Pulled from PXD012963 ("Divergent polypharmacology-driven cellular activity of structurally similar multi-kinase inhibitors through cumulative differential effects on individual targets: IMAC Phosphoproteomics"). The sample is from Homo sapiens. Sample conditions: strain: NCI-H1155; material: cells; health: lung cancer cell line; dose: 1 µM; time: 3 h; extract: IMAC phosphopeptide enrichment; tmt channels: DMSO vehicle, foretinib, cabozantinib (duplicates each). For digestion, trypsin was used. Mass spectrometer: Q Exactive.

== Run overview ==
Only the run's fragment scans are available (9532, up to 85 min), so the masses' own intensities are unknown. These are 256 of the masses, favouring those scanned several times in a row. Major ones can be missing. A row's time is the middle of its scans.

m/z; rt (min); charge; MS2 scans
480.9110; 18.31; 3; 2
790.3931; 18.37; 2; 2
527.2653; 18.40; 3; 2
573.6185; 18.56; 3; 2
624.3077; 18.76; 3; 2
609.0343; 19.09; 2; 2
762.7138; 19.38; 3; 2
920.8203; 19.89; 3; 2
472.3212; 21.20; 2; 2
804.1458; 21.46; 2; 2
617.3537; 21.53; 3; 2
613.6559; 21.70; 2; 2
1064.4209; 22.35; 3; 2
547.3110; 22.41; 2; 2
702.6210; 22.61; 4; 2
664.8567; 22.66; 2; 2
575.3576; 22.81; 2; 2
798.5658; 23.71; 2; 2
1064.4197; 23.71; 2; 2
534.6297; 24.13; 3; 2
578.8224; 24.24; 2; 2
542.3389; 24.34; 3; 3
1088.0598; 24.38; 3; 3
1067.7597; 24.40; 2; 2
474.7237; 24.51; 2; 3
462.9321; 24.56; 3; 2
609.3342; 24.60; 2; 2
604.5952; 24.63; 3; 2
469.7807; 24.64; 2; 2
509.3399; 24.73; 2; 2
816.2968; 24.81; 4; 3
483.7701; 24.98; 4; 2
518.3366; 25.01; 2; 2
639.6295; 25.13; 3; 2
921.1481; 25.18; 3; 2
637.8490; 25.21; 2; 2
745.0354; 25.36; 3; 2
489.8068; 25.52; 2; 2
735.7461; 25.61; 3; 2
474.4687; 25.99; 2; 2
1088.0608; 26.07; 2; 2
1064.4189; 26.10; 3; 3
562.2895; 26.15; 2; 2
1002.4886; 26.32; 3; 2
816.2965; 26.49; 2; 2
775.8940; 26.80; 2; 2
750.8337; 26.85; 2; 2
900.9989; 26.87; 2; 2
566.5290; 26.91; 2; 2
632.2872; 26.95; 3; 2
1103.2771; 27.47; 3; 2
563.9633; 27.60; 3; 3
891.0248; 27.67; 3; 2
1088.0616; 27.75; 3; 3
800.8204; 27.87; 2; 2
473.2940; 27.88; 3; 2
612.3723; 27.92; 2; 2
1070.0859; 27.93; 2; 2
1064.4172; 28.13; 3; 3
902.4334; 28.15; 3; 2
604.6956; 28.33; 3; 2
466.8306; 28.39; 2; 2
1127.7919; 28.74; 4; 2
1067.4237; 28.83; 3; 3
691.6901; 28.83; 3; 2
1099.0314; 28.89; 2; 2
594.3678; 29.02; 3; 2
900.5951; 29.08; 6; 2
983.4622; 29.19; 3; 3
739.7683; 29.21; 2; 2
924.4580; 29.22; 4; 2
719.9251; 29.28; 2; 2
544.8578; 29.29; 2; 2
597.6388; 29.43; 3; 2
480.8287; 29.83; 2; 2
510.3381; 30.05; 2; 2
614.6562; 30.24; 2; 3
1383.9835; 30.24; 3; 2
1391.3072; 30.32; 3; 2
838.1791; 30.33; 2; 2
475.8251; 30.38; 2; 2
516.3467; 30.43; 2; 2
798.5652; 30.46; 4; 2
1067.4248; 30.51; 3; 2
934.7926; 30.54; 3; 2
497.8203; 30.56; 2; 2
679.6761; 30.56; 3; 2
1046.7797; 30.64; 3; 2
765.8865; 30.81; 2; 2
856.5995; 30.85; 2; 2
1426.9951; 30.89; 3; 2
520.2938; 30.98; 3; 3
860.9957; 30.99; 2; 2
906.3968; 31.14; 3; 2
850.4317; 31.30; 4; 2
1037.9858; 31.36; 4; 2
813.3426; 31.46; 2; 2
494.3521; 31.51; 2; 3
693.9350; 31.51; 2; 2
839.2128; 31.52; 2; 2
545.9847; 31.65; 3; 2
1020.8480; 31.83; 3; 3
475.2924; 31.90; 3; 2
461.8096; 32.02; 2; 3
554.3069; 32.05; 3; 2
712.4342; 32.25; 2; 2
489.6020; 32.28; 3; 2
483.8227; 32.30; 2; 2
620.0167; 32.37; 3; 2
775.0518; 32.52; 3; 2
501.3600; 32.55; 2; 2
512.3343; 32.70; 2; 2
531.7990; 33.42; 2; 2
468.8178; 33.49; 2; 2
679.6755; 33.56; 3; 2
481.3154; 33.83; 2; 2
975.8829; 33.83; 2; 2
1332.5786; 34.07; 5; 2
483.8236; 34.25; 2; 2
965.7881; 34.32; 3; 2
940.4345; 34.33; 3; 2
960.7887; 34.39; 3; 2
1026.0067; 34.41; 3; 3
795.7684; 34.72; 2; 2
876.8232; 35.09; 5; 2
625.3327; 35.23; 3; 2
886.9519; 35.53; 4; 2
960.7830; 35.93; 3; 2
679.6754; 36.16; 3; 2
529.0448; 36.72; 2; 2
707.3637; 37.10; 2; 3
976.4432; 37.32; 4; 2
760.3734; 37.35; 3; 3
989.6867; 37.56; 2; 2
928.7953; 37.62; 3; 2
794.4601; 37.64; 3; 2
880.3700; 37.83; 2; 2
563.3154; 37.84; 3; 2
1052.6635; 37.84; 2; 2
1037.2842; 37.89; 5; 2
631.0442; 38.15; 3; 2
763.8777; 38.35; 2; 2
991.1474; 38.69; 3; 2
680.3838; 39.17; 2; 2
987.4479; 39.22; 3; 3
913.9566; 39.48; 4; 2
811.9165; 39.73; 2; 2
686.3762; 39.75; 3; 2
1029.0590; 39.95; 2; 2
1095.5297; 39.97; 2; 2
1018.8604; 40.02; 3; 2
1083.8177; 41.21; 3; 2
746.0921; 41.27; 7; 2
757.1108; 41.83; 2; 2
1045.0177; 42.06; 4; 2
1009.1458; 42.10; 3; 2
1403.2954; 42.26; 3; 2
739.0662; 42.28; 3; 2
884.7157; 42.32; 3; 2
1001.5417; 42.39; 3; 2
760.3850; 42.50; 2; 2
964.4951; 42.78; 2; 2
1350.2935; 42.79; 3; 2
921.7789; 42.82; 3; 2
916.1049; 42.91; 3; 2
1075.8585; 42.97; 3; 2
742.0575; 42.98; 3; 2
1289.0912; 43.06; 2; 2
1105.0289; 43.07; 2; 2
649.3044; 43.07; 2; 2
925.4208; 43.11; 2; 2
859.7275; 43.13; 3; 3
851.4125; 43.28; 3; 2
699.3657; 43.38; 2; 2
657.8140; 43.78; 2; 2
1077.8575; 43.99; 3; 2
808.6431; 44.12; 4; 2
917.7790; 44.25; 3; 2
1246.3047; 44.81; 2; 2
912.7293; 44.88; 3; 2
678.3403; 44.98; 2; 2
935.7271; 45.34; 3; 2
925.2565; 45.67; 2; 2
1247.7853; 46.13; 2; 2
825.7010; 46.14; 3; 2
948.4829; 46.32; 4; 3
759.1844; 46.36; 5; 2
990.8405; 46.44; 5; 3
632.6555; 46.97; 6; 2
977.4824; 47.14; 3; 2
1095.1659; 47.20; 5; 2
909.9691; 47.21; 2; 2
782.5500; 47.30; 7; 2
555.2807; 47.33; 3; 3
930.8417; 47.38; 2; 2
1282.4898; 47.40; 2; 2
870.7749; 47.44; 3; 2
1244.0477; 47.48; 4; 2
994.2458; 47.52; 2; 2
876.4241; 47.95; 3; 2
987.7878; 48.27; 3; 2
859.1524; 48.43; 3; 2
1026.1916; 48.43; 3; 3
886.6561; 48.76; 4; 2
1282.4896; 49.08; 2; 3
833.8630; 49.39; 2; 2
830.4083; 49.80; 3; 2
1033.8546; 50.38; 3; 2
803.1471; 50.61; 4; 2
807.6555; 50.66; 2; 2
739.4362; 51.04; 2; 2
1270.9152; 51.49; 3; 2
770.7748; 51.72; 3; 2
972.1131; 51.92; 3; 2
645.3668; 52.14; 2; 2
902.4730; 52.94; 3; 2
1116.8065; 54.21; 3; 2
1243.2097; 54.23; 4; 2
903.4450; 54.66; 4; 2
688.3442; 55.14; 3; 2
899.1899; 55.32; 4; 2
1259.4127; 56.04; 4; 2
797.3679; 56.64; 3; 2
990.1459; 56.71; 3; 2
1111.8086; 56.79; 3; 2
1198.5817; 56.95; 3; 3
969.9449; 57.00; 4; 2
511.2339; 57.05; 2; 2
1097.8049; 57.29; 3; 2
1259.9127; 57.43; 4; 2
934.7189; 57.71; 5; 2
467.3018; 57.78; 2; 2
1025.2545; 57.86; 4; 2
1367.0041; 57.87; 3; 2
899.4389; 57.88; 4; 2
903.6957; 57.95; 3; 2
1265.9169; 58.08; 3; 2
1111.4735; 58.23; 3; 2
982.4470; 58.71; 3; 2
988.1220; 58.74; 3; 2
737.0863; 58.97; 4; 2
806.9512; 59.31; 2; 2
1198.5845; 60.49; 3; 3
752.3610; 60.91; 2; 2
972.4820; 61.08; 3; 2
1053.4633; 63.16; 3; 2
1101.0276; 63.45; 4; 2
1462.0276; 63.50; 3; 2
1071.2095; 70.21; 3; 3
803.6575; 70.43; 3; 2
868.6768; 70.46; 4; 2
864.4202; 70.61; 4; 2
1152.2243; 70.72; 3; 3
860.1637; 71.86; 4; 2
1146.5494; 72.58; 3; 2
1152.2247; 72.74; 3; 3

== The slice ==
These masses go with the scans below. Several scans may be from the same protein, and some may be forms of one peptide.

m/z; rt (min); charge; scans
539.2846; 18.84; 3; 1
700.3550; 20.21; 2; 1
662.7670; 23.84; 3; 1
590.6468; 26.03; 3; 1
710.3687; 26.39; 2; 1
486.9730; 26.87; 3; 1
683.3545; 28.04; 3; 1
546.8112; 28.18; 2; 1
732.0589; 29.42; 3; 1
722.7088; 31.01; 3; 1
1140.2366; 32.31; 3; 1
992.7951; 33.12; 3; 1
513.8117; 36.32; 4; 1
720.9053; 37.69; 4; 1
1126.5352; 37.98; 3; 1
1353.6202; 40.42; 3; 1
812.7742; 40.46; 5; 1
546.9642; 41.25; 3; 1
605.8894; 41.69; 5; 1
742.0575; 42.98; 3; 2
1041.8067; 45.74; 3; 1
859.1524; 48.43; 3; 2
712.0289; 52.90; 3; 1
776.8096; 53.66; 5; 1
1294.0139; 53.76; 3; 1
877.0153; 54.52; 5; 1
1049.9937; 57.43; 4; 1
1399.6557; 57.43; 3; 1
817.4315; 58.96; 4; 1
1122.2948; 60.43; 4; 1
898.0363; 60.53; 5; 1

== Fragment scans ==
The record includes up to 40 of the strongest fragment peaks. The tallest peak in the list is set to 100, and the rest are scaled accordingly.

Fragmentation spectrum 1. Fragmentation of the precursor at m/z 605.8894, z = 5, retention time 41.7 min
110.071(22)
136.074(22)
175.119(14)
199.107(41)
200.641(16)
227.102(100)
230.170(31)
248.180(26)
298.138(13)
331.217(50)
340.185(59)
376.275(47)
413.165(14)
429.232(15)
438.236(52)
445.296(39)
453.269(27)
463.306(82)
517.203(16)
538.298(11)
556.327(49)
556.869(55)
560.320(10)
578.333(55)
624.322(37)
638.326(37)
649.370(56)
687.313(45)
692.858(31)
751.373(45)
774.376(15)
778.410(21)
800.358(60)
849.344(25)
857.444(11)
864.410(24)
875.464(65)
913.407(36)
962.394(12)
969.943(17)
Fragment annotation: 376.28 (y1 +K[TMT6plex]), 463.31 (y2 +S), 578.33 (y3 +D), 649.37 (y4 +A), 778.41 (y5 +E), 875.46 (y6 +P), 438.24 (y6++), 331.22 (b1 +[TMT6plex]-T), 556.33 (b3 +PQ), 849.34 (b12++), 962.39 (b14++ +PE), 445.30 (y2-H2O), 560.32 (y3-H2O), 429.23 (y6-H2O++), 687.31 (b10-H3PO4++), 800.36 (b12-H3PO4++), 913.41 (b14-H3PO4++), 969.94 (b15-H3PO4++), 199.11 (internal PE-CO), 227.10 (internal PE), 298.14 (internal PEA), 340.19 (internal PEL), 413.17 (internal PEAD), 453.27 (internal PELL), 230.17 (cleaved tag)
Possible identities: {"[TMT6plex]-TPQPC[Carbamidomethyl]S[Phospho]RPAS[Phospho]PEPELLPEADSK[TMT6plex] as its M+1 isotope": 0.99}
From: Kinesin-like protein KIF1A (KIF1A, Q12756)

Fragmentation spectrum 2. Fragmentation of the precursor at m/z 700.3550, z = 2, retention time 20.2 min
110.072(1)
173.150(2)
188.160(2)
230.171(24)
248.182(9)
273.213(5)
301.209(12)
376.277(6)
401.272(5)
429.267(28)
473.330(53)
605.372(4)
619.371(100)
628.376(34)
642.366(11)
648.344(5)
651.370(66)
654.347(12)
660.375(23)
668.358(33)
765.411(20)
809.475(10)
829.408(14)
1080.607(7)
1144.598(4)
Fragment annotation: 376.28 (y1 +K[TMT6plex]), 473.33 (y2 +P), 301.21 (b1 +[TMT6plex]-A), 429.27 (b2 +Q), 829.41 (b6-H3PO4), 273.21 (a1), 401.27 (a2), 651.37 (p-H3PO4++), 668.36 (p-CH4SO++), 230.17 (cleaved tag)
Possible identities: {"[TMT6plex]-AQPSM[Oxidation]S[Phospho]PK[TMT6plex]": 0.80, "[TMT6plex]-AQPS[Phospho]M[Oxidation]SPK[TMT6plex]": 0.15}
Same sequence; the site is what is uncertain.
From: Cytoplasmic 60S subunit biogenesis factor ZNF622 (ZNF622, Q969S3)

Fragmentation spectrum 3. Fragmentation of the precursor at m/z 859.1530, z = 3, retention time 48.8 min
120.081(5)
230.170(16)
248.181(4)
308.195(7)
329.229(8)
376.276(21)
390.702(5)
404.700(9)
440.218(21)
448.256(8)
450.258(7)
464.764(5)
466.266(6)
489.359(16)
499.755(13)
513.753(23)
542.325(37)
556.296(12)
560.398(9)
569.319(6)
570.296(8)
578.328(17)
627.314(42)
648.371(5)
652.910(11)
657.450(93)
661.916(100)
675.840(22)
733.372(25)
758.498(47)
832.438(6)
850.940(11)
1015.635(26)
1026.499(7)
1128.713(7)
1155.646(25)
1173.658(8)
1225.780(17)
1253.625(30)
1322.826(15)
Fragment annotation: 376.28 (y1 +K[TMT6plex]), 489.36 (y2 +L), 560.40 (y3 +A), 657.45 (y4 +P), 329.23 (y4++), 758.50 (y5 +T), 1015.64 (y8 +GTV), 1128.71 (y9 +I), 1225.78 (y10 +P), 1322.83 (y11 +P), 661.92 (y11++), 404.70 (b5++), 440.22 (b6++ +A), 1026.50 (b7 +F), 513.75 (b7++), 570.30 (b8++ +I), 1253.63 (b9 +N), 627.31 (b9++), 675.84 (b10++ +P), 652.91 (y11-H2O++), 542.33 (b3-H3PO4), 464.76 (b7-H3PO4++), 1155.65 (b9-H3PO4), 578.33 (b9-H3PO4++), 850.94 (b14-H2O++), 308.20 (internal PPI), 466.27 (internal PPIGT), 120.08 (imm. F), 230.17 (cleaved tag)
Possible identities: {"[TMT6plex]-RSS[Phospho]PAAFINPPIGTVTPALK[TMT6plex]": 0.80, "[TMT6plex]-RS[Phospho]SPAAFINPPIGTVTPALK[TMT6plex]": 0.15}
Same sequence; the site is what is uncertain.
From: Polymerase delta-interacting protein 3 (POLDIP3, Q9BY77)

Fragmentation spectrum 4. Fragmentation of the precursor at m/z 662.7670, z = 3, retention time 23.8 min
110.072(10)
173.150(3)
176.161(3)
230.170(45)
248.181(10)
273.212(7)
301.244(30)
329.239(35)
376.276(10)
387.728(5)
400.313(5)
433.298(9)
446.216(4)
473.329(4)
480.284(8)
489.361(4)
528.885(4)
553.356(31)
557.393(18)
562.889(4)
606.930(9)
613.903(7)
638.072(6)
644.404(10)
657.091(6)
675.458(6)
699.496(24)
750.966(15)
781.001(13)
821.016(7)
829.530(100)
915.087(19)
Fragment annotation: 376.28 (y1 +K[TMT6plex]), 489.36 (y2 +L), 699.50 (y4 +PL), 528.89 (y5++ +K[TMT6plex]), 557.39 (y6++ +G), 606.93 (y7++ +V), 675.46 (y8++ +H), 781.00 (y10++ +PN), 829.53 (y11++ +P), 553.36 (y11+++), 329.24 (b1 +[TMT6plex]-V), 387.73 (b5++), 644.40 (b8++ +VGK[TMT6plex]), 821.02 (y11-NH3++), 301.24 (a1), 657.09 (p-NH3+++), 446.22 (internal PPNH), 110.07 (imm. H), 230.17 (cleaved tag)
Possible identities: {"[TMT6plex]-VPPNHVGK[TMT6plex]PLLK[TMT6plex]": 0.99}
From: Protein FAM98A (FAM98A, Q8NCA5)

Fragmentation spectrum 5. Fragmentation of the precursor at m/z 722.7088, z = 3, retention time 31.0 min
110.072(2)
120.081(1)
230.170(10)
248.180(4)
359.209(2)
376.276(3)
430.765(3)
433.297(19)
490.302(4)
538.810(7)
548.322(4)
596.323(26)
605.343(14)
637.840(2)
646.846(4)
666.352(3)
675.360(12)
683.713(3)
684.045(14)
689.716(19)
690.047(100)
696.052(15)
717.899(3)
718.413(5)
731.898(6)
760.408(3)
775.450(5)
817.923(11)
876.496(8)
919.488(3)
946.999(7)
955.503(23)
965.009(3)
Fragment annotation: 376.28 (y1 +K[TMT6plex]), 433.30 (y2 +G), 548.32 (y3 +D), 605.34 (y4 +G), 775.45 (y6 +GL), 876.50 (y7 +T), 359.21 (b1 +[TMT6plex]-E), 430.77 (b4++ +K[TMT6plex]GS), 538.81 (b6-H3PO4++), 596.32 (b7-H3PO4++), 646.85 (b8-H3PO4++), 675.36 (b9-H3PO4++), 731.90 (b10-H3PO4++), 760.41 (b11-H3PO4++), 817.92 (b12-H3PO4++), 689.72 (p-H3PO4+++), 120.08 (imm. F), 230.17 (cleaved tag), 690.05 (p-H3PO4+++ iso1)
Possible identities: {"[TMT6plex]-EK[TMT6plex]GSFS[Phospho]DTGLGDGK[TMT6plex] as its M+1 isotope": 0.90, "[TMT6plex]-EK[TMT6plex]GS[Phospho]FSDTGLGDGK[TMT6plex] as its M+1 isotope": 0.10}
Same sequence; the site is what is uncertain.
From: Thyroid hormone receptor-associated protein 3 (THRAP3, Q9Y2W1)

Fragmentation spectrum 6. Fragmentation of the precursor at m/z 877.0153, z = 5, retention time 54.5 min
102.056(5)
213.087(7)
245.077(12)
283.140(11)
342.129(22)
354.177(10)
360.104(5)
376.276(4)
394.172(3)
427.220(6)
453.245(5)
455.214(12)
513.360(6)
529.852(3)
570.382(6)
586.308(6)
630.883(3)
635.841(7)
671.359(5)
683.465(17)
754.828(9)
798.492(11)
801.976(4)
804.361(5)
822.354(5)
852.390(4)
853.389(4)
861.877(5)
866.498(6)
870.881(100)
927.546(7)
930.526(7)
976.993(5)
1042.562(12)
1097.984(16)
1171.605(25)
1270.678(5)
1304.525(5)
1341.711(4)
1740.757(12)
Fragment annotation: 513.36 (b3 +[TMT6plex]-LGL), 570.38 (b4 +G), 683.47 (b5 +I), 798.49 (b6 +D), 1042.56 (b8 +ED), 1171.61 (b9 +E), 1270.68 (b10 +V), 1341.71 (b11 +A), 1304.53 (y12-CH4SO), 1740.76 (y16-CH4SO), 283.14 (internal PNA), 342.13 (internal PDE), 354.18 (internal PNAA), 360.10 (internal DED), 453.25 (internal PNAAV), 455.21 (internal PDEI), 102.06 (imm. E)
Possible identities: {"[TMT6plex]-LGLGIDEDEVAAEEPNAAVPDEIPPLEGDEDASRM[Oxidation]EEVD": 0.60, "other": 0.40}
From: Heat shock protein HSP 90-beta (HSP90AB1, P08238), if the peptide is right

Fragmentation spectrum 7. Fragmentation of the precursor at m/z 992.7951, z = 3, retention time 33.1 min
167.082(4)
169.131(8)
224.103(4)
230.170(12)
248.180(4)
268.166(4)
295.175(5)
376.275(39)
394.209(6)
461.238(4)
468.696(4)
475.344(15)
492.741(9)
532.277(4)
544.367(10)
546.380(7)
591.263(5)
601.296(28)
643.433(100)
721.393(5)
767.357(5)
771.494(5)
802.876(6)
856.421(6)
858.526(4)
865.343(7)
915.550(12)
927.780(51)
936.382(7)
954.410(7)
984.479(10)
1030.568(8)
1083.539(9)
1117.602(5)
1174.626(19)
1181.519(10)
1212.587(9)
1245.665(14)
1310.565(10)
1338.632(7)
Fragment annotation: 376.28 (y1 +K[TMT6plex]), 475.34 (y2 +V), 546.38 (y3 +A), 643.43 (y4 +P), 771.49 (y5 +Q), 858.53 (y6 +S), 915.55 (y7 +G), 1030.57 (y8 +D), 1117.60 (y9 +S), 1174.63 (y10 +G), 1245.67 (y11 +A), 721.39 (y13++ +PV), 461.24 (b2 +[TMT6plex]-AC[Carbamidomethyl]), 532.28 (b3 +A), 1181.52 (b9), 1310.57 (b10 +E), 601.30 (b4-H3PO4), 865.34 (b6-H2O), 856.42 (b7-H3PO4), 936.38 (b7-H2O), 984.48 (b8-H3PO4), 1083.54 (b9-H3PO4), 1212.59 (b10-H3PO4), 268.17 (internal PVA), 230.17 (cleaved tag)
Possible identities: {"[TMT6plex]-AC[Carbamidomethyl]AS[Phospho]PSAQVEGS[Phospho]PVAGSDGSQPAVK[TMT6plex] as its M+1 isotope": 0.99}
From: Leucine-rich repeat and WD repeat-containing protein 1 (LRWD1, Q9UFC0)

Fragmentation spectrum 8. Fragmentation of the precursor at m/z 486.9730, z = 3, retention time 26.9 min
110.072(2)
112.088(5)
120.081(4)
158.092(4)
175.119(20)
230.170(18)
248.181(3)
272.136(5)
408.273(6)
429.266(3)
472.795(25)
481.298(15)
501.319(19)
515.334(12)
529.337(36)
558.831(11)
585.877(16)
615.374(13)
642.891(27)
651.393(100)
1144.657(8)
Fragment annotation: 175.12 (y1 +R), 515.33 (y4 +LIN), 501.32 (y6++ +K[TMT6plex]E), 558.83 (y7++ +D), 408.27 (b3++ +[TMT6plex]-IDK[TMT6plex]), 472.80 (b4++ +E), 529.34 (b5++ +L), 585.88 (b6++ +I), 158.09 (y1-NH3), 272.14 (y2-NH3), 481.30 (p-NH3+++), 112.09 (imm. R-NH3), 230.17 (cleaved tag)
Possible identities: {"[TMT6plex]-IDK[TMT6plex]ELINR": 0.99}
From: Tryptophan--tRNA ligase, cytoplasmic (WARS1, P23381)

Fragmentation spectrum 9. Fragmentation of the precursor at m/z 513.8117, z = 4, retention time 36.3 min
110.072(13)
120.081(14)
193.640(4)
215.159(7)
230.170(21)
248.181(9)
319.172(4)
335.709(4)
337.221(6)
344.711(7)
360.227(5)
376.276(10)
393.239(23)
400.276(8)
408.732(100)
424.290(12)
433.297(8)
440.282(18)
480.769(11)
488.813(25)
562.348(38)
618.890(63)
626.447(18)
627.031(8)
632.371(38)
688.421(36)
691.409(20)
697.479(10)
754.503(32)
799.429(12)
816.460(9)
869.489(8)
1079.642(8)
Fragment annotation: 376.28 (y1 +K[TMT6plex]), 424.29 (y3++ +NK[TMT6plex]), 488.81 (y4++ +E), 562.35 (y5++ +F), 618.89 (y6++ +L), 193.64 (b1++ +[TMT6plex]-R), 816.46 (b5), 408.73 (b5++), 440.28 (b2-NH3), 799.43 (b5-NH3), 120.08 (imm. F), 230.17 (cleaved tag)
Possible identities: {"[TMT6plex]-RAPFDLFENK[TMT6plex]K[TMT6plex]": 0.99}
From: Heat shock protein HSP 90-beta (HSP90AB1, P08238) (or a close relative)

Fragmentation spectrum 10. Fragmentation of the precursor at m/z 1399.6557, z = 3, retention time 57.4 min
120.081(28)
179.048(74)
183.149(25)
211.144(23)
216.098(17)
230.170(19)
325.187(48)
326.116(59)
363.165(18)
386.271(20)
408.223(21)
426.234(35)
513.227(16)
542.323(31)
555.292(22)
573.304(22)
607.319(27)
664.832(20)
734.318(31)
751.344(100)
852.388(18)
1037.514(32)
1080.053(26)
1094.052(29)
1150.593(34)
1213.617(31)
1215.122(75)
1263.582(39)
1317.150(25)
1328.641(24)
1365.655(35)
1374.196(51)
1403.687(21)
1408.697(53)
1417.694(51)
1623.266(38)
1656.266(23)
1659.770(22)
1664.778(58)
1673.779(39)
Fragment annotation: 179.05 (y1 +C[Carbamidomethyl]), 326.12 (y2 +F), 751.34 (y6), 852.39 (y7 +T), 386.27 (b1 +[TMT6plex]-R), 734.32 (y6-NH3), 542.32 (b3-H2O), 607.32 (b9-H3PO4++), 664.83 (b10-H3PO4++), 1037.51 (b14-H3PO4++), 1215.12 (b17-H3PO4++), 1374.20 (b20-H3PO4++), 183.15 (internal PL-CO), 211.14 (internal PL), 216.10 (internal NT), 325.19 (internal PLN), 363.17 (internal NTF), 426.23 (internal TPLN), 513.23 (internal PGQET), 573.30 (internal PLNTF), 120.08 (imm. F), 230.17 (cleaved tag)
Possible identities: {"[TMT6plex]-RSSENLS[Phospho]LDDC[Carbamidomethyl]NK[TMT6plex]NLIEGFNSPGQETPLNTFC[Carbamidomethyl] as its M+2 isotope": 0.60, "[TMT6plex]-RSS[Phospho]ENLSLDDC[Carbamidomethyl]NK[TMT6plex]NLIEGFNSPGQETPLNTFC[Carbamidomethyl] as its M+2 isotope": 0.15, "[TMT6plex]-RS[Phospho]SENLSLDDC[Carbamidomethyl]NK[TMT6plex]NLIEGFNSPGQETPLNTFC[Carbamidomethyl] as its M+2 isotope": 0.15}
Same sequence; the site is what is uncertain.
From: MAP7 domain-containing protein 2 (MAP7D2, Q96T17)

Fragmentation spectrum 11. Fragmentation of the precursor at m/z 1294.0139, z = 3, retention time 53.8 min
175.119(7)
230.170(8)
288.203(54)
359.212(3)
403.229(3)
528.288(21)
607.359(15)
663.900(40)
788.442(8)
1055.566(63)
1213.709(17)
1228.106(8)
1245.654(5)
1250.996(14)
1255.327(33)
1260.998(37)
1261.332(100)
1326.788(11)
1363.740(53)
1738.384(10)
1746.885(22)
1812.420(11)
Fragment annotation: 175.12 (y1 +R), 288.20 (y2 +L), 403.23 (y3 +D), 1213.71 (y8), 607.36 (y8++), 1326.79 (y9 +I), 663.90 (y9++), 1363.74 (y24++), 359.21 (b1 +[TMT6plex]-E), 788.44 (b5), 1055.57 (b8-H3PO4), 528.29 (b8-H3PO4++), 230.17 (cleaved tag)
Possible identities: {"[TMT6plex]-EVSSRPST[Phospho]PGLSVVSGISATSEDIPNK[TMT6plex]IEDLR as its M+1 isotope": 0.85, "other": 0.15}
From: GTPase-activating protein and VPS9 domain-containing protein 1 (GAPVD1, Q14C86)

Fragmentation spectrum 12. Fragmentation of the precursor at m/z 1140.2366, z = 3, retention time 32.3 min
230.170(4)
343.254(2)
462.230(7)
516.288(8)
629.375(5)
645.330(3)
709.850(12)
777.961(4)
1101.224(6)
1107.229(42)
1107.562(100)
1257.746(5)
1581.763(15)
Fragment annotation: 462.23 (y4), 516.29 (y7++ +PK[TMT6plex]D), 645.33 (y9++ +EE), 709.85 (y10++ +E), 343.25 (b1 +[TMT6plex]-L), 1257.75 (b7), 629.38 (b7++), 777.96 (b10++ +PTV), 230.17 (cleaved tag)
Possible identities: {"[TMT6plex]-LLK[TMT6plex]EGEEPTVYS[Phospho]DEEEPK[TMT6plex]DESAR as its M+1 isotope": 0.55, "[TMT6plex]-LLK[TMT6plex]EGEEPTVY[Phospho]SDEEEPK[TMT6plex]DESAR as its M+1 isotope": 0.15, "[TMT6plex]-LLK[TMT6plex]EGEEPT[Phospho]VYSDEEEPK[TMT6plex]DESAR as its M+1 isotope": 0.15}
Same sequence; the site is what is uncertain.
From: Membrane-associated progesterone receptor component 1 (PGRMC1, O00264)

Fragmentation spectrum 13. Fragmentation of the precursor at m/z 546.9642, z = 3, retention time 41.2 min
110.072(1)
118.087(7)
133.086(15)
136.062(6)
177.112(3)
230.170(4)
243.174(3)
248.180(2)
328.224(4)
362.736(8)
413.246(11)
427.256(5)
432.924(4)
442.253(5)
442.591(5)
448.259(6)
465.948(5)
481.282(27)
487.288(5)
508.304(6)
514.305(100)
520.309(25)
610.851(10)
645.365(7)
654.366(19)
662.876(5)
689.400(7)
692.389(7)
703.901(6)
Fragment annotation: 118.09 (y1 +V), 243.17 (b2++ +[TMT6plex]-VR), 328.22 (b4++ +LG), 610.85 (b8++), 362.74 (b5-H3PO4++), 427.26 (b6-H3PO4++), 662.88 (b10-H3PO4++), 514.31 (p-H3PO4+++), 230.17 (cleaved tag)
Possible identities: {"[TMT6plex]-VRLGS[Phospho]EIRDSVV": 0.95}
From: Semaphorin-4B (SEMA4B, Q9NPR2)

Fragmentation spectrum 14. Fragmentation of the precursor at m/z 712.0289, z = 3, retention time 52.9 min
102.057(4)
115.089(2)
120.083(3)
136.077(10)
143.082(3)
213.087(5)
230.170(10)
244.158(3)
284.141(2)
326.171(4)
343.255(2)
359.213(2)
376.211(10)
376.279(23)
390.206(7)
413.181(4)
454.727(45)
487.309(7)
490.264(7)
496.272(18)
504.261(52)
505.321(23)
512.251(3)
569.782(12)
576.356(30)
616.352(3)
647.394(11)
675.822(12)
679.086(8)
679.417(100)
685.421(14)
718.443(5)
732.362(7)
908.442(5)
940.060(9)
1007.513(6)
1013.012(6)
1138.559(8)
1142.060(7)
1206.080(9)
Fragment annotation: 376.28 (y1 +K[TMT6plex]), 487.31 (b3 +[TMT6plex]-TGV), 908.44 (b6 +YEE), 1007.51 (b7 +V), 136.08 (imm. Y), 230.17 (cleaved tag)
Possible identities: {"[TMT6plex]-TGVYEEVDEEQYSK[TMT6plex]": 0.45, "other": 0.55}
From: DNA polymerase alpha catalytic subunit (POLA1, P09884), if the peptide is right

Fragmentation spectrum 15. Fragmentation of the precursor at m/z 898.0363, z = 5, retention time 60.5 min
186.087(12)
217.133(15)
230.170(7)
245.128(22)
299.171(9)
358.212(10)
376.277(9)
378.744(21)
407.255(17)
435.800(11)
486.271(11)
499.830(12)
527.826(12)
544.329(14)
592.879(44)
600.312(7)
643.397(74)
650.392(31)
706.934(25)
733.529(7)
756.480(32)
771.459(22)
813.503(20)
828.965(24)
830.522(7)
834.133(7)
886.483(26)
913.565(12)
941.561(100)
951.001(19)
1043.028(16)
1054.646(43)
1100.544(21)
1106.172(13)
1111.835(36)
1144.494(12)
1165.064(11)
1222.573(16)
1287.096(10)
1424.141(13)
Fragment annotation: 376.28 (y1 +K[TMT6plex]), 733.53 (y2 +K[TMT6plex]), 435.80 (y3++ +H), 499.83 (y4++ +Q), 592.88 (y6++ +SV), 650.39 (y7++ +D), 706.93 (y8++ +L), 771.46 (y9++ +E), 828.97 (y10++ +D), 886.48 (y11++ +D), 951.00 (y12++ +E), 544.33 (b4), 643.40 (b5 +V), 756.48 (b6 +L), 813.50 (b7 +G), 941.56 (b8 +Q), 1054.65 (b9 +I), 1043.03 (y14-H3PO4++), 1100.54 (y15-H3PO4++), 1165.06 (y16-H3PO4++), 1222.57 (y17-H3PO4++), 1287.10 (y18-H3PO4++), 1424.14 (y20-H3PO4++), 913.57 (a8), 186.09 (internal GQ), 217.13 (internal PF-CO), 245.13 (internal PF), 299.17 (internal LGQ), 358.21 (internal IPF), 486.27 (internal QIPF), 600.31 (internal PFLQN), 230.17 (cleaved tag)
Possible identities: {"[TMT6plex]-LGGSVLGQIPFLQNC[Carbamidomethyl]EDEDS[Phospho]DEDDELDSVQHK[TMT6plex]K[TMT6plex] as its M+2 isotope": 0.98}
From: Striatin-4 (STRN4, Q9NRL3)

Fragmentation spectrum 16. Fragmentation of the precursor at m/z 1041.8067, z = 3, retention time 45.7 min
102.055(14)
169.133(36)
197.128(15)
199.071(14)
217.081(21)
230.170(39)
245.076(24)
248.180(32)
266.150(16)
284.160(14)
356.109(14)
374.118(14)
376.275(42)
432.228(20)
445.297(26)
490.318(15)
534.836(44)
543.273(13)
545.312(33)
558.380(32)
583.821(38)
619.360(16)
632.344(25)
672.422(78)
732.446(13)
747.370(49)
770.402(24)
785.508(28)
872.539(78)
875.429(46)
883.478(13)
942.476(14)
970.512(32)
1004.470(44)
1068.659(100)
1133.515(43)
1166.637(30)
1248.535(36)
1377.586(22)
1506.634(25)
Fragment annotation: -
Possible identities: no confident match

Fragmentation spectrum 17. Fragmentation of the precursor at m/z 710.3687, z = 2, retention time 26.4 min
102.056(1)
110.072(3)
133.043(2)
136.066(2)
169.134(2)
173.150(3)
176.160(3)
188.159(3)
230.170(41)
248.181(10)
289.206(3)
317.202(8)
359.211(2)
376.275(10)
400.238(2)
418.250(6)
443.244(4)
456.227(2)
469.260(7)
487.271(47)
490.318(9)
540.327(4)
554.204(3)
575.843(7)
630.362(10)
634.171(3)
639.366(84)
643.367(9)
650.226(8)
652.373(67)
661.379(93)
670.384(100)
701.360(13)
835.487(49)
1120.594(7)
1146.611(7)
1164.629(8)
Fragment annotation: 376.28 (y1 +K[TMT6plex]), 490.32 (y2 +N), 835.49 (y5 +PTF), 317.20 (b1 +[TMT6plex]-S), 418.25 (b2 +T), 400.24 (b2-H2O), 487.27 (b3-H3PO4), 289.21 (a1), 661.38 (p-H3PO4++), 701.36 (p-H2O++), 230.17 (cleaved tag)
Possible identities: {"[TMT6plex]-STS[Phospho]PTFNK[TMT6plex]": 0.98}
From: Fanconi anemia group J protein (BRIP1, Q9BX63)

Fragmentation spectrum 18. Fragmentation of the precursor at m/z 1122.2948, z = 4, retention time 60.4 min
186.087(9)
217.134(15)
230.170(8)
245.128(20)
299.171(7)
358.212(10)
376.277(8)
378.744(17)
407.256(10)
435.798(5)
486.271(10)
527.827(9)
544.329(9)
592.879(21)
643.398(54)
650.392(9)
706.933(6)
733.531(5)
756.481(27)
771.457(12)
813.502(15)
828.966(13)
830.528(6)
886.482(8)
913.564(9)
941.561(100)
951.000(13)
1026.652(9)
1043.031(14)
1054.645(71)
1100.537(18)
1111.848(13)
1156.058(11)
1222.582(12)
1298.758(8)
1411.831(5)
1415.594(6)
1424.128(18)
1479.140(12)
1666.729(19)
Fragment annotation: 376.28 (y1 +K[TMT6plex]), 733.53 (y2 +K[TMT6plex]), 435.80 (y3++ +H), 592.88 (y6++ +SVQ), 650.39 (y7++ +D), 706.93 (y8++ +L), 771.46 (y9++ +E), 828.97 (y10++ +D), 886.48 (y11++ +D), 951.00 (y12++ +E), 544.33 (b4), 643.40 (b5 +V), 756.48 (b6 +L), 813.50 (b7 +G), 941.56 (b8 +Q), 1054.65 (b9 +I), 1298.76 (b11 +PF), 1043.03 (y14-H3PO4++), 1100.54 (y15-H3PO4++), 1222.58 (y17-H3PO4++), 1424.13 (y20-H3PO4++), 913.56 (a8), 1026.65 (a9), 186.09 (internal GQ), 217.13 (internal PF-CO), 245.13 (internal PF), 299.17 (internal LGQ), 358.21 (internal IPF), 486.27 (internal QIPF), 230.17 (cleaved tag)
Possible identities: {"[TMT6plex]-LGGSVLGQIPFLQNC[Carbamidomethyl]EDEDS[Phospho]DEDDELDSVQHK[TMT6plex]K[TMT6plex] as its M+2 isotope": 0.98}
From: Striatin-4 (STRN4, Q9NRL3)

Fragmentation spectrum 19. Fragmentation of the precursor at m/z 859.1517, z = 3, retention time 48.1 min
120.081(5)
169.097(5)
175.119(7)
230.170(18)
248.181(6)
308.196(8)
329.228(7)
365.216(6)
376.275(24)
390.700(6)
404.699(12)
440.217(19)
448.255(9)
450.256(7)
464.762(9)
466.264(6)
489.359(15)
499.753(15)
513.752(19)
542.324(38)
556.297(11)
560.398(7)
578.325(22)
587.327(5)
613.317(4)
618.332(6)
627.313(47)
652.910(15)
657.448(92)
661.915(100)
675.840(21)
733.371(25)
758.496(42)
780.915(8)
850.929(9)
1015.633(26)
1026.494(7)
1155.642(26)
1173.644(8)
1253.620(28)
Fragment annotation: 376.28 (y1 +K[TMT6plex]), 489.36 (y2 +L), 560.40 (y3 +A), 657.45 (y4 +P), 329.23 (y4++), 758.50 (y5 +T), 1015.63 (y8 +GTV), 661.92 (y11++ +PPI), 404.70 (b5++), 440.22 (b6++ +A), 1026.49 (b7 +F), 513.75 (b7++), 1253.62 (b9 +IN), 627.31 (b9++), 675.84 (b10++ +P), 780.92 (b12++ +PI), 652.91 (y11-H2O++), 542.32 (b3-H3PO4), 464.76 (b7-H3PO4++), 1155.64 (b9-H3PO4), 578.33 (b9-H3PO4++), 169.10 (internal PA), 308.20 (internal PPI), 365.22 (internal PPIG), 466.26 (internal PPIGT), 120.08 (imm. F), 230.17 (cleaved tag)
Possible identities: {"[TMT6plex]-RSS[Phospho]PAAFINPPIGTVTPALK[TMT6plex]": 0.80, "[TMT6plex]-RS[Phospho]SPAAFINPPIGTVTPALK[TMT6plex]": 0.15}
Same sequence; the site is what is uncertain.
From: Polymerase delta-interacting protein 3 (POLDIP3, Q9BY77)

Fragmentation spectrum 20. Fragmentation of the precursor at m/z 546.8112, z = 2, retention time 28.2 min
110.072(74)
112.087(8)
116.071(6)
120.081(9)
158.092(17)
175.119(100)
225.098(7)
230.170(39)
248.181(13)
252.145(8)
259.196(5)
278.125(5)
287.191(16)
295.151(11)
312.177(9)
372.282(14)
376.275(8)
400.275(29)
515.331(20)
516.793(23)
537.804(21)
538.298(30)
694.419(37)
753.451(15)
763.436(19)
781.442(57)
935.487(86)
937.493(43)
Fragment annotation: 175.12 (y1 +R), 312.18 (y2 +H), 287.19 (b1 +[TMT6plex]-G), 400.28 (b2 +I), 694.42 (b4 +FF), 781.44 (b5 +S), 158.09 (y1-NH3), 295.15 (y2-NH3), 763.44 (b5-H2O), 259.20 (a1), 372.28 (a2), 753.45 (a5), 537.80 (p-H2O++), 538.30 (p-NH3++), 225.10 (internal SH), 110.07 (imm. H), 112.09 (imm. R-NH3), 120.08 (imm. F), 230.17 (cleaved tag)
Possible identities: {"[TMT6plex]-GIFFSHR": 0.95}
From: Tryptophan--tRNA ligase, cytoplasmic (WARS1, P23381)

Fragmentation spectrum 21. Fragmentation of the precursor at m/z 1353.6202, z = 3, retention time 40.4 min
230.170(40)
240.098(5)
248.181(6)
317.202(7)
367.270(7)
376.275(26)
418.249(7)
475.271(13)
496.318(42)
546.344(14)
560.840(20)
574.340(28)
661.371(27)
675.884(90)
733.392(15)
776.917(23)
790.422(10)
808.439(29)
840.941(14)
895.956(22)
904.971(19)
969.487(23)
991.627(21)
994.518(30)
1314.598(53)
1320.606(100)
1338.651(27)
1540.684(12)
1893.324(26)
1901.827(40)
Fragment annotation: 376.28 (y1 +K[TMT6plex]), 367.27 (y2++ +K[TMT6plex]), 991.63 (y5 +GSN), 496.32 (y5++), 560.84 (y6++ +E), 675.88 (y8++ +TE), 733.39 (y9++ +D), 776.92 (y10++ +S), 840.94 (y11++ +Q), 904.97 (y12++ +Q), 969.49 (y13++ +E), 317.20 (b1 +[TMT6plex]-S), 418.25 (b2 +T), 475.27 (b3 +G), 574.34 (b4 +V), 661.37 (b5 +S), 808.44 (b6 +F), 994.52 (b7 +W), 1338.65 (b10 +TQD), 790.42 (b6-H2O), 546.34 (a4), 230.17 (cleaved tag)
Possible identities: {"[TMT6plex]-STGVSFWTQDS[Phospho]DENEQEQQSDTEEGSNK[TMT6plex]K[TMT6plex] as its M+1 isotope": 0.70, "[TMT6plex]-STGVSFWTQDSDENEQEQQS[Phospho]DTEEGSNK[TMT6plex]K[TMT6plex] as its M+1 isotope": 0.15, "[TMT6plex]-STGVSFWT[Phospho]QDSDENEQEQQSDTEEGSNK[TMT6plex]K[TMT6plex] as its M+1 isotope": 0.05}
Same sequence; the site is what is uncertain.
From: Protein phosphatase 1 regulatory subunit 12A (PPP1R12A, O14974)

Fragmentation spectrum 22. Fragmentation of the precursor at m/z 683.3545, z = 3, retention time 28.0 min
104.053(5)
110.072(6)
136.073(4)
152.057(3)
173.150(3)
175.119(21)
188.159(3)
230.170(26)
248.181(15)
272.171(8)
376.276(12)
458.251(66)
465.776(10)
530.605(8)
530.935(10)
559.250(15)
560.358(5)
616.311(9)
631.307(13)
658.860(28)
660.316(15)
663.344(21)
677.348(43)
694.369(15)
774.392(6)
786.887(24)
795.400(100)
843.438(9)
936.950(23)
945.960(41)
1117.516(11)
Fragment annotation: 175.12 (y1 +R), 272.17 (y2 +P), 458.25 (y3 +W), 465.78 (y5++ +K[TMT6plex]D), 616.31 (y8++ +DAD), 694.37 (y9++ +R), 660.32 (b3 +[TMT6plex]-EWD), 1117.52 (b7), 559.25 (b7++), 795.40 (b9++ +K[TMT6plex]D), 936.95 (b11++ +WP), 786.89 (b9-NH3++), 677.35 (p-NH3+++), 774.39 (internal DK[TMT6plex]DW), 230.17 (cleaved tag)
Possible identities: {"[TMT6plex]-EWDRDADK[TMT6plex]DWPR as its M+1 isotope": 0.99}
From: Zinc finger CCCH domain-containing protein 13 (ZC3H13, Q5T200)

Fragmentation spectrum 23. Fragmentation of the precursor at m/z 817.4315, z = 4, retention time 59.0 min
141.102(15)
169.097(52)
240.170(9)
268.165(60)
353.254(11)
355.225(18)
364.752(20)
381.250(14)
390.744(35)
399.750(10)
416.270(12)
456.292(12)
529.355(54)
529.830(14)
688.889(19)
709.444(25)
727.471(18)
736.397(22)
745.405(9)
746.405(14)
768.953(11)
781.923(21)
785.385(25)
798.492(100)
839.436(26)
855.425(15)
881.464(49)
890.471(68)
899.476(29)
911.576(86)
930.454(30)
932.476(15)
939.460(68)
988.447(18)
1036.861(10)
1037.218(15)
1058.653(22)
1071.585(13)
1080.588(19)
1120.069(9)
Fragment annotation: 1058.65 (y8), 529.83 (y8++), 785.39 (y12++), 988.45 (y16++), 416.27 (b2 +[TMT6plex]-SV), 529.36 (b3 +L), 798.49 (b6 +PTA), 911.58 (b7 +I), 736.40 (y12-H3PO4++), 939.46 (y16-H3PO4++), 709.44 (b5-H2O), 141.10 (internal PA-CO), 169.10 (internal PA), 268.17 (internal PAV), 381.25 (internal IPAV)
Possible identities: {"[TMT6plex]-SVLPTAIPAVLPAAS[Phospho]PC[Carbamidomethyl]SS[Phospho]PK[TMT6plex]TGLSAR": 0.75, "[TMT6plex]-SVLPTAIPAVLPAAS[Phospho]PC[Carbamidomethyl]S[Phospho]SPK[TMT6plex]TGLSAR": 0.15}
Same sequence; the site is what is uncertain.
From: Serine/threonine-protein kinase D3 (PRKD3, O94806)

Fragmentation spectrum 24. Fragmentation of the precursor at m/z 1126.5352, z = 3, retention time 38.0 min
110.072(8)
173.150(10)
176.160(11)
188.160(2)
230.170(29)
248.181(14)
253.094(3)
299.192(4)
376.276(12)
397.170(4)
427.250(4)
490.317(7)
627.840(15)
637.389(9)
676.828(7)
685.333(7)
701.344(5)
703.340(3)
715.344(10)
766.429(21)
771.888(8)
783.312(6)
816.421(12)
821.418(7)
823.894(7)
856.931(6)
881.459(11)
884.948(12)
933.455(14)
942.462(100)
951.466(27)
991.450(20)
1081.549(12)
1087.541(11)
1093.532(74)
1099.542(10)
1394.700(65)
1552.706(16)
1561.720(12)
Fragment annotation: 376.28 (y1 +K[TMT6plex]), 490.32 (y2 +N), 637.39 (y3 +F), 766.43 (y4 +E), 881.46 (y5 +D), 1394.70 (y10), 823.89 (y12++ +HD), 397.17 (b1 +[TMT6plex]-S[Phospho]), 783.31 (b4 +QEE), 676.83 (b7++ +PK[TMT6plex]D), 991.45 (b12++), 427.25 (b2-H3PO4), 685.33 (b4-H3PO4), 627.84 (b7-H3PO4++), 816.42 (b10-H3PO4++), 884.95 (b11-H3PO4++), 942.46 (b12-H3PO4++), 253.09 (internal HD), 110.07 (imm. H), 230.17 (cleaved tag)
Possible identities: {"[TMT6plex]-S[Phospho]QEEPK[TMT6plex]DTFEHDPSESIDEFNK[TMT6plex] as its M+2 isotope": 0.99}
From: Bcl-2-associated transcription factor 1 (BCLAF1, Q9NYF8)

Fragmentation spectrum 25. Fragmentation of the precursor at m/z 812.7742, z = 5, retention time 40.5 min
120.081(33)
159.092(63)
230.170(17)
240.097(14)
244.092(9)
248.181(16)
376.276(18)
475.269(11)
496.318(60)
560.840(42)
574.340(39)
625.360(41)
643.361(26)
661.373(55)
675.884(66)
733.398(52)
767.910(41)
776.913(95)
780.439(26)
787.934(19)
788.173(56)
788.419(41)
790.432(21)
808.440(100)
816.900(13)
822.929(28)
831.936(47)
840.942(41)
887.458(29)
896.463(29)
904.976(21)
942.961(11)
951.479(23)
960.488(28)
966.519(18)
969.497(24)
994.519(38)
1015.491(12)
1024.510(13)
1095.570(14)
Fragment annotation: 376.28 (y1 +K[TMT6plex]), 496.32 (y5++), 560.84 (y6++ +E), 625.36 (y7++ +E), 675.88 (y8++ +T), 733.40 (y9++ +D), 776.91 (y10++ +S), 840.94 (y11++ +Q), 904.98 (y12++ +Q), 969.50 (y13++ +E), 475.27 (b3 +[TMT6plex]-STG), 574.34 (b4 +V), 661.37 (b5 +S), 808.44 (b6 +F), 994.52 (b7 +W), 1095.57 (b8 +T), 767.91 (y10-H2O++), 831.94 (y11-H2O++), 896.46 (y12-NH3++), 960.49 (y13-H2O++), 1024.51 (y14-H2O++), 643.36 (b5-H2O), 790.43 (b6-H2O), 966.52 (a7), 244.09 (internal QD), 120.08 (imm. F), 159.09 (imm. W), 230.17 (cleaved tag)
Possible identities: {"[TMT6plex]-STGVSFWTQDS[Phospho]DENEQEQQSDTEEGSNK[TMT6plex]K[TMT6plex] as its M+2 isotope": 0.65, "[TMT6plex]-STGVSFWTQDSDENEQEQQS[Phospho]DTEEGSNK[TMT6plex]K[TMT6plex] as its M+2 isotope": 0.25}
Same sequence; the site is what is uncertain.
From: Protein phosphatase 1 regulatory subunit 12A (PPP1R12A, O14974)

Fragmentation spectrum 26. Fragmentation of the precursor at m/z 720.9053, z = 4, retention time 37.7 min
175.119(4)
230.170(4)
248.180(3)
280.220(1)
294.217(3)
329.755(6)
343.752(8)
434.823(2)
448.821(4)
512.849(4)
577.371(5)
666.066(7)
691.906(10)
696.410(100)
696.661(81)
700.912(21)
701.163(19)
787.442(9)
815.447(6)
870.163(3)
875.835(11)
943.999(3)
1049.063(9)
Fragment annotation: 175.12 (y1 +R), 787.44 (y7), 294.22 (b1++ +[TMT6plex]-K[TMT6plex]), 343.75 (b2++ +V), 448.82 (b4++ +PL), 512.85 (b5++ +Q), 577.37 (b6++ +E), 815.45 (y13-H3PO4++), 944.00 (y15-H3PO4++), 1049.06 (y17-H3PO4++), 696.41 (p-H3PO4++++), 230.17 (cleaved tag), 696.66 (p-H3PO4++++ iso1)
Possible identities: {"[TMT6plex]-K[TMT6plex]VPLQEGPK[TMT6plex]S[Phospho]FDGNTLLNR": 0.90}
From: Tyrosine-protein phosphatase non-receptor type 12 (PTPN12, Q05209)

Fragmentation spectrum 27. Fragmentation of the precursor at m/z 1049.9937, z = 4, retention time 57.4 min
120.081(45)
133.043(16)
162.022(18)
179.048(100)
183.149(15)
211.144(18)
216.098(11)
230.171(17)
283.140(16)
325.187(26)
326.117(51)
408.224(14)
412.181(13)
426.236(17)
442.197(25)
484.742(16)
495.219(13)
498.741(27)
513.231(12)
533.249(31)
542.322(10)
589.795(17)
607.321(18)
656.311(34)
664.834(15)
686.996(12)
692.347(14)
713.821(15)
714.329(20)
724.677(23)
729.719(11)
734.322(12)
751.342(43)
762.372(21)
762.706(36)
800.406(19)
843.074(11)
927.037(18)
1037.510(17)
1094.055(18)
Fragment annotation: 179.05 (y1 +C[Carbamidomethyl]), 326.12 (y2 +F), 751.34 (y6), 442.20 (b5++), 498.74 (b6++ +L), 656.31 (b9++ +SLD), 713.82 (b10++ +D), 724.68 (b14+++), 762.37 (b15+++ +L), 843.07 (b17+++ +IE), 734.32 (y6-NH3), 542.32 (b3-H3PO4), 533.25 (b7-H2O++), 589.80 (b8-H2O++), 607.32 (b9-H3PO4++), 664.83 (b10-H3PO4++), 1094.06 (b15-H3PO4++), 183.15 (internal PL-CO), 211.14 (internal PL), 216.10 (internal NT), 283.14 (internal PGQ), 325.19 (internal PLN), 412.18 (internal PGQE), 426.24 (internal TPLN), 513.23 (internal PGQET), 120.08 (imm. F), 133.04 (imm. C(cam)), 230.17 (cleaved tag), 762.71 (b15+++ iso1)
Possible identities: {"[TMT6plex]-RSS[Phospho]ENLSLDDC[Carbamidomethyl]NK[TMT6plex]NLIEGFNSPGQETPLNTFC[Carbamidomethyl] as its M+2 isotope": 0.45, "[TMT6plex]-RS[Phospho]SENLSLDDC[Carbamidomethyl]NK[TMT6plex]NLIEGFNSPGQETPLNTFC[Carbamidomethyl] as its M+2 isotope": 0.35, "other": 0.20}
Same sequence; the site is what is uncertain.
From: MAP7 domain-containing protein 2 (MAP7D2, Q96T17), if the peptide is right

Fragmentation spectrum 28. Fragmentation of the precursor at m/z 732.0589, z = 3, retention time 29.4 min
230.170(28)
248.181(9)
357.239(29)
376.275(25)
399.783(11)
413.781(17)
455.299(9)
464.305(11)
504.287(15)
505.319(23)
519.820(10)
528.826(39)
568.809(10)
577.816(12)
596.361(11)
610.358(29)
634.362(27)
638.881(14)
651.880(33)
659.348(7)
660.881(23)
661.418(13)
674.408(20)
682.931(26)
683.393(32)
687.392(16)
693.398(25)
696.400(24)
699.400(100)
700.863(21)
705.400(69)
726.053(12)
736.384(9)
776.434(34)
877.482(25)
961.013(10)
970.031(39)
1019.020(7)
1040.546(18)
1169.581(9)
Fragment annotation: 376.28 (y1 +K[TMT6plex]), 505.32 (y2 +E), 634.36 (y3 +E), 705.40 (y4 +A), 776.43 (y5 +A), 877.48 (y6 +T), 1040.55 (y7 +Y), 1169.58 (y8 +E), 577.82 (b6++), 659.35 (b7++ +Y), 687.39 (y4-H2O), 357.24 (b3-H3PO4++), 413.78 (b4-H3PO4++), 464.31 (b5-H3PO4++), 504.29 (b5-H2O++), 528.83 (b6-H3PO4++), 568.81 (b6-H2O++), 610.36 (b7-H3PO4++), 660.88 (b8-H3PO4++), 700.86 (b8-H2O++), 696.40 (b9-H3PO4++), 736.38 (b9-H2O++), 699.40 (p-H3PO4+++), 726.05 (p-H2O+++), 230.17 (cleaved tag)
Possible identities: {"[TMT6plex]-K[TMT6plex]GS[Phospho]ITEYTAAEEK[TMT6plex]": 0.99}
From: BCL2/adenovirus E1B 19 kDa protein-interacting protein 2 (BNIP2, Q12982)

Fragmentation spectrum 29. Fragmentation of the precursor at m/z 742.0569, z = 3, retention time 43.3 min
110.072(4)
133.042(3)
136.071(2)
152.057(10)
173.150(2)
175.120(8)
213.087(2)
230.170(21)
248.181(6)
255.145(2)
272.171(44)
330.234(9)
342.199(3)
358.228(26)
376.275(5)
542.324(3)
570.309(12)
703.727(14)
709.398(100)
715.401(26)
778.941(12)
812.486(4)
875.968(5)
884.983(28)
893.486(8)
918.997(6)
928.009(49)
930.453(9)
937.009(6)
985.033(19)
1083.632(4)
Fragment annotation: 175.12 (y1 +R), 272.17 (y2 +P), 358.23 (b1 +[TMT6plex]-Q), 570.31 (b3 +PD), 930.45 (b6 +ISC[Carbamidomethyl]), 255.15 (y2-NH3), 812.49 (y6-H3PO4), 778.94 (y13-H3PO4++), 884.98 (b13-NH3++), 928.01 (b14-H3PO4++), 330.23 (a1), 709.40 (p-H3PO4+++), 213.09 (internal PD), 133.04 (imm. C(cam)), 230.17 (cleaved tag)
Possible identities: {"[TMT6plex]-QPDISC[Carbamidomethyl]ILGTGGK[TMT6plex]S[Phospho]PR": 0.98}
From: Nuclear pore complex protein Nup107 (NUP107, P57740)

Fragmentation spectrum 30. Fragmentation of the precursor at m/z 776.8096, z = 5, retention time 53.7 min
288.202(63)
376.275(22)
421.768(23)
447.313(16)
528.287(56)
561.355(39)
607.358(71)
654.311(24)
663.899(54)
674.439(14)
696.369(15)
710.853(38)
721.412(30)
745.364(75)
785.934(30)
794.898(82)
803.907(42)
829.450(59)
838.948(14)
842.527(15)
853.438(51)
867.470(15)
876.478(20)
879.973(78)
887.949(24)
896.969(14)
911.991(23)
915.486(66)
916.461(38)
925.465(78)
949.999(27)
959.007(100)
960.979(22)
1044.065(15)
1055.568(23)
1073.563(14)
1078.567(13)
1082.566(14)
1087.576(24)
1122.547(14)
Fragment annotation: 288.20 (y2 +LR), 607.36 (y8++), 663.90 (y9++ +I), 721.41 (y10++ +D), 785.93 (y11++ +E), 829.45 (y12++ +S), 879.97 (y13++ +T), 915.49 (y14++ +A), 959.01 (y15++ +S), 1044.07 (y17++ +GI), 1087.58 (y18++ +S), 654.31 (b10++), 710.85 (b11++ +L), 803.91 (b13++ +SV), 853.44 (b14++ +V), 925.47 (b16++ +SG), 950.00 (y15-H2O++), 1078.57 (y18-H2O++), 1055.57 (b8-H3PO4), 528.29 (b8-H3PO4++), 745.36 (b12-H2O++), 794.90 (b13-H2O++), 887.95 (b15-H2O++), 876.48 (b16-H3PO4++), 916.46 (b16-H2O++)
Possible identities: {"[TMT6plex]-EVSSRPST[Phospho]PGLSVVSGISATSEDIPNK[TMT6plex]IEDLR as its M+1 isotope": 0.35, "[TMT6plex]-EVSS[Phospho]RPSTPGLSVVSGISATSEDIPNK[TMT6plex]IEDLR as its M+1 isotope": 0.25, "[TMT6plex]-EVS[Phospho]SRPSTPGLSVVSGISATSEDIPNK[TMT6plex]IEDLR as its M+1 isotope": 0.20, "[TMT6plex]-EVSSRPS[Phospho]TPGLSVVSGISATSEDIPNK[TMT6plex]IEDLR as its M+1 isotope": 0.20}
Same sequence; the site is what is uncertain.
From: GTPase-activating protein and VPS9 domain-containing protein 1 (GAPVD1, Q14C86)

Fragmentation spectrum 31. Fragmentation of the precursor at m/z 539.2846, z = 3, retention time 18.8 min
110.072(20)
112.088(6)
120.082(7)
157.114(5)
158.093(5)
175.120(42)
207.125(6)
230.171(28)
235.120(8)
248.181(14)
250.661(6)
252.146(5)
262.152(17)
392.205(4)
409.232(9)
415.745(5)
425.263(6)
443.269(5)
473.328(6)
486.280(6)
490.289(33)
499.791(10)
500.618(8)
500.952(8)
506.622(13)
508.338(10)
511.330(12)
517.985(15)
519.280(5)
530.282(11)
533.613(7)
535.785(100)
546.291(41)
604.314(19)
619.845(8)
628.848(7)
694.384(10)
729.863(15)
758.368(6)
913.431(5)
Fragment annotation: 175.12 (y1 +R), 409.23 (y3 +PH), 546.29 (y4 +H), 758.37 (y6 +PD), 250.66 (b3++ +[TMT6plex]-GGR), 535.79 (b9++), 604.31 (b10++ +H), 158.09 (y1-NH3), 392.21 (y3-NH3), 694.38 (b6-NH3), 533.61 (p-NH3+++), 207.13 (internal HP-CO), 235.12 (internal HP), 110.07 (imm. H), 112.09 (imm. R-NH3), 120.08 (imm. F), 230.17 (cleaved tag)
Possible identities: {"[TMT6plex]-GGRPGGFPDHPHR": 0.90}
From: Pirin (PIR, O00625)

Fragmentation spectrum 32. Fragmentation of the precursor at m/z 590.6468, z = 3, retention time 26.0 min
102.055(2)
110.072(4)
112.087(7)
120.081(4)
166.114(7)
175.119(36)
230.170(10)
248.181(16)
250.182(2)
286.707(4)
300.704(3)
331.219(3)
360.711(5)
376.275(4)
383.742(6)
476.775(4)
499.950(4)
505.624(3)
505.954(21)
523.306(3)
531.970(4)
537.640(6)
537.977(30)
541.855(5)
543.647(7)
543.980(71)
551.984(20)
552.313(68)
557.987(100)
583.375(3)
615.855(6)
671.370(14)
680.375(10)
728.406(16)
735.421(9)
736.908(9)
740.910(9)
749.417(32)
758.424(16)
Fragment annotation: 175.12 (y1 +R), 331.22 (y2 +R), 166.11 (y2++), 360.71 (y5++ +FLE), 250.18 (b2++ +[TMT6plex]-IR), 300.70 (b3++ +T), 583.38 (b3-NH3), 383.74 (b5-H3PO4++), 476.78 (b7-H3PO4++), 671.37 (b10-H3PO4++), 749.42 (b11-H3PO4++), 557.99 (p-H3PO4+++), 102.06 (imm. E), 112.09 (imm. R-NH3), 120.08 (imm. F), 230.17 (cleaved tag)
Possible identities: {"[TMT6plex]-IRTPS[Phospho]GEFLERR": 0.70, "[TMT6plex]-IRT[Phospho]PSGEFLERR": 0.25}
Same sequence; the site is what is uncertain.
From: FAS-associated factor 1 (FAF1, Q9UNN5)

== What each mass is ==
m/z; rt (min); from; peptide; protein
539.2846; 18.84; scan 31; [TMT6plex]-GGRPGGFPDHPHR; PIR
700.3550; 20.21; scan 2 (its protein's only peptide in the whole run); [TMT6plex]-AQPSM[Oxidation]S[Phospho]PK[TMT6plex] (site uncertain); ZNF622 (rests on one peptide)
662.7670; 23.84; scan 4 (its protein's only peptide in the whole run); [TMT6plex]-VPPNHVGK[TMT6plex]PLLK[TMT6plex]; FAM98A (rests on one peptide)
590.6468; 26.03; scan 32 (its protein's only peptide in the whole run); [TMT6plex]-IRTPS[Phospho]GEFLERR (site uncertain); FAF1 (rests on one peptide)
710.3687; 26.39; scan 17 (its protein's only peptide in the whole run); [TMT6plex]-STS[Phospho]PTFNK[TMT6plex]; BRIP1 (rests on one peptide)
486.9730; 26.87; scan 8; [TMT6plex]-IDK[TMT6plex]ELINR; WARS1
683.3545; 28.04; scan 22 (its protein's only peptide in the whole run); [TMT6plex]-EWDRDADK[TMT6plex]DWPR as its M+1 isotope; ZC3H13 (rests on one peptide)
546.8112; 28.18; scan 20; [TMT6plex]-GIFFSHR; WARS1
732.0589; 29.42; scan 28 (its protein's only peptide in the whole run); [TMT6plex]-K[TMT6plex]GS[Phospho]ITEYTAAEEK[TMT6plex]; BNIP2 (rests on one peptide)
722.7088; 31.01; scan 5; [TMT6plex]-EK[TMT6plex]GSFS[Phospho]DTGLGDGK[TMT6plex] as its M+1 isotope (site uncertain); THRAP3
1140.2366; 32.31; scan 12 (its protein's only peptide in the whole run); [TMT6plex]-LLK[TMT6plex]EGEEPTVYS[Phospho]DEEEPK[TMT6plex]DESAR as its M+1 isotope (site uncertain); PGRMC1 (rests on one peptide)
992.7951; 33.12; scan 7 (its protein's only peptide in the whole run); [TMT6plex]-AC[Carbamidomethyl]AS[Phospho]PSAQVEGS[Phospho]PVAGSDGSQPAVK[TMT6plex] as its M+1 isotope; LRWD1 (rests on one peptide)
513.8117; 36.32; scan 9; [TMT6plex]-RAPFDLFENK[TMT6plex]K[TMT6plex]; HSP90AB1 (or a close relative)
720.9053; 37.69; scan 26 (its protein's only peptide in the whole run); [TMT6plex]-K[TMT6plex]VPLQEGPK[TMT6plex]S[Phospho]FDGNTLLNR; PTPN12 (rests on one peptide)
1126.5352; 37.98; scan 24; [TMT6plex]-S[Phospho]QEEPK[TMT6plex]DTFEHDPSESIDEFNK[TMT6plex] as its M+2 isotope; BCLAF1
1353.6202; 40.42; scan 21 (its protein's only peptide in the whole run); [TMT6plex]-STGVSFWTQDS[Phospho]DENEQEQQSDTEEGSNK[TMT6plex]K[TMT6plex] as its M+1 isotope (site uncertain); PPP1R12A (rests on one peptide)
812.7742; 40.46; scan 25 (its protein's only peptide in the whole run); [TMT6plex]-STGVSFWTQDS[Phospho]DENEQEQQSDTEEGSNK[TMT6plex]K[TMT6plex] as its M+2 isotope (site uncertain); PPP1R12A (rests on one peptide)
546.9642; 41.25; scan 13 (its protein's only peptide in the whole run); [TMT6plex]-VRLGS[Phospho]EIRDSVV; SEMA4B (rests on one peptide)
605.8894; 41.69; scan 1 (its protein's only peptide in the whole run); [TMT6plex]-TPQPC[Carbamidomethyl]S[Phospho]RPAS[Phospho]PEPELLPEADSK[TMT6plex] as its M+1 isotope; KIF1A (rests on one peptide)
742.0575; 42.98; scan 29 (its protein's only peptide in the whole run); [TMT6plex]-QPDISC[Carbamidomethyl]ILGTGGK[TMT6plex]S[Phospho]PR; NUP107 (rests on one peptide)
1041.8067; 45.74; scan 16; unlabelled; -
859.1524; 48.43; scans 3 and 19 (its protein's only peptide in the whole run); [TMT6plex]-RSS[Phospho]PAAFINPPIGTVTPALK[TMT6plex] (site uncertain); POLDIP3 (rests on one peptide)
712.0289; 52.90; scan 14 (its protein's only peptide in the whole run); [TMT6plex]-TGVYEEVDEEQYSK[TMT6plex] (only a guess); POLA1, if the peptide is right (rests on one peptide)
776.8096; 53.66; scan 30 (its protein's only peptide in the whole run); [TMT6plex]-EVSSRPST[Phospho]PGLSVVSGISATSEDIPNK[TMT6plex]IEDLR as its M+1 isotope (site uncertain); GAPVD1 (rests on one peptide)
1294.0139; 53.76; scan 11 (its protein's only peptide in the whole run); [TMT6plex]-EVSSRPST[Phospho]PGLSVVSGISATSEDIPNK[TMT6plex]IEDLR as its M+1 isotope; GAPVD1 (rests on one peptide)
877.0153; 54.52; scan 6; [TMT6plex]-LGLGIDEDEVAAEEPNAAVPDEIPPLEGDEDASRM[Oxidation]EEVD (uncertain); HSP90AB1, if the peptide is right
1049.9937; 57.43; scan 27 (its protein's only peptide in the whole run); [TMT6plex]-RSS[Phospho]ENLSLDDC[Carbamidomethyl]NK[TMT6plex]NLIEGFNSPGQETPLNTFC[Carbamidomethyl] as its M+2 isotope (only a guess); MAP7D2, if the peptide is right (rests on one peptide)
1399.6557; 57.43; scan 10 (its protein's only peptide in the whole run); [TMT6plex]-RSSENLS[Phospho]LDDC[Carbamidomethyl]NK[TMT6plex]NLIEGFNSPGQETPLNTFC[Carbamidomethyl] as its M+2 isotope (site uncertain); MAP7D2 (rests on one peptide)
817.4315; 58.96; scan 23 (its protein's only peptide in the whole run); [TMT6plex]-SVLPTAIPAVLPAAS[Phospho]PC[Carbamidomethyl]SS[Phospho]PK[TMT6plex]TGLSAR (site uncertain); PRKD3 (rests on one peptide)
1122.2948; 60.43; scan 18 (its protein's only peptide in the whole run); [TMT6plex]-LGGSVLGQIPFLQNC[Carbamidomethyl]EDEDS[Phospho]DEDDELDSVQHK[TMT6plex]K[TMT6plex] as its M+2 isotope; STRN4 (rests on one peptide)
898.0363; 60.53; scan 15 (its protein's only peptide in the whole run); [TMT6plex]-LGGSVLGQIPFLQNC[Carbamidomethyl]EDEDS[Phospho]DEDDELDSVQHK[TMT6plex]K[TMT6plex] as its M+2 isotope; STRN4 (rests on one peptide)

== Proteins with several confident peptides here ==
- Scans 8 and 20: 2 peptides of Tryptophan--tRNA ligase, cytoplasmic (WARS1, P23381). These scans cover residues 112-119 and 135-141 of its 471 residues.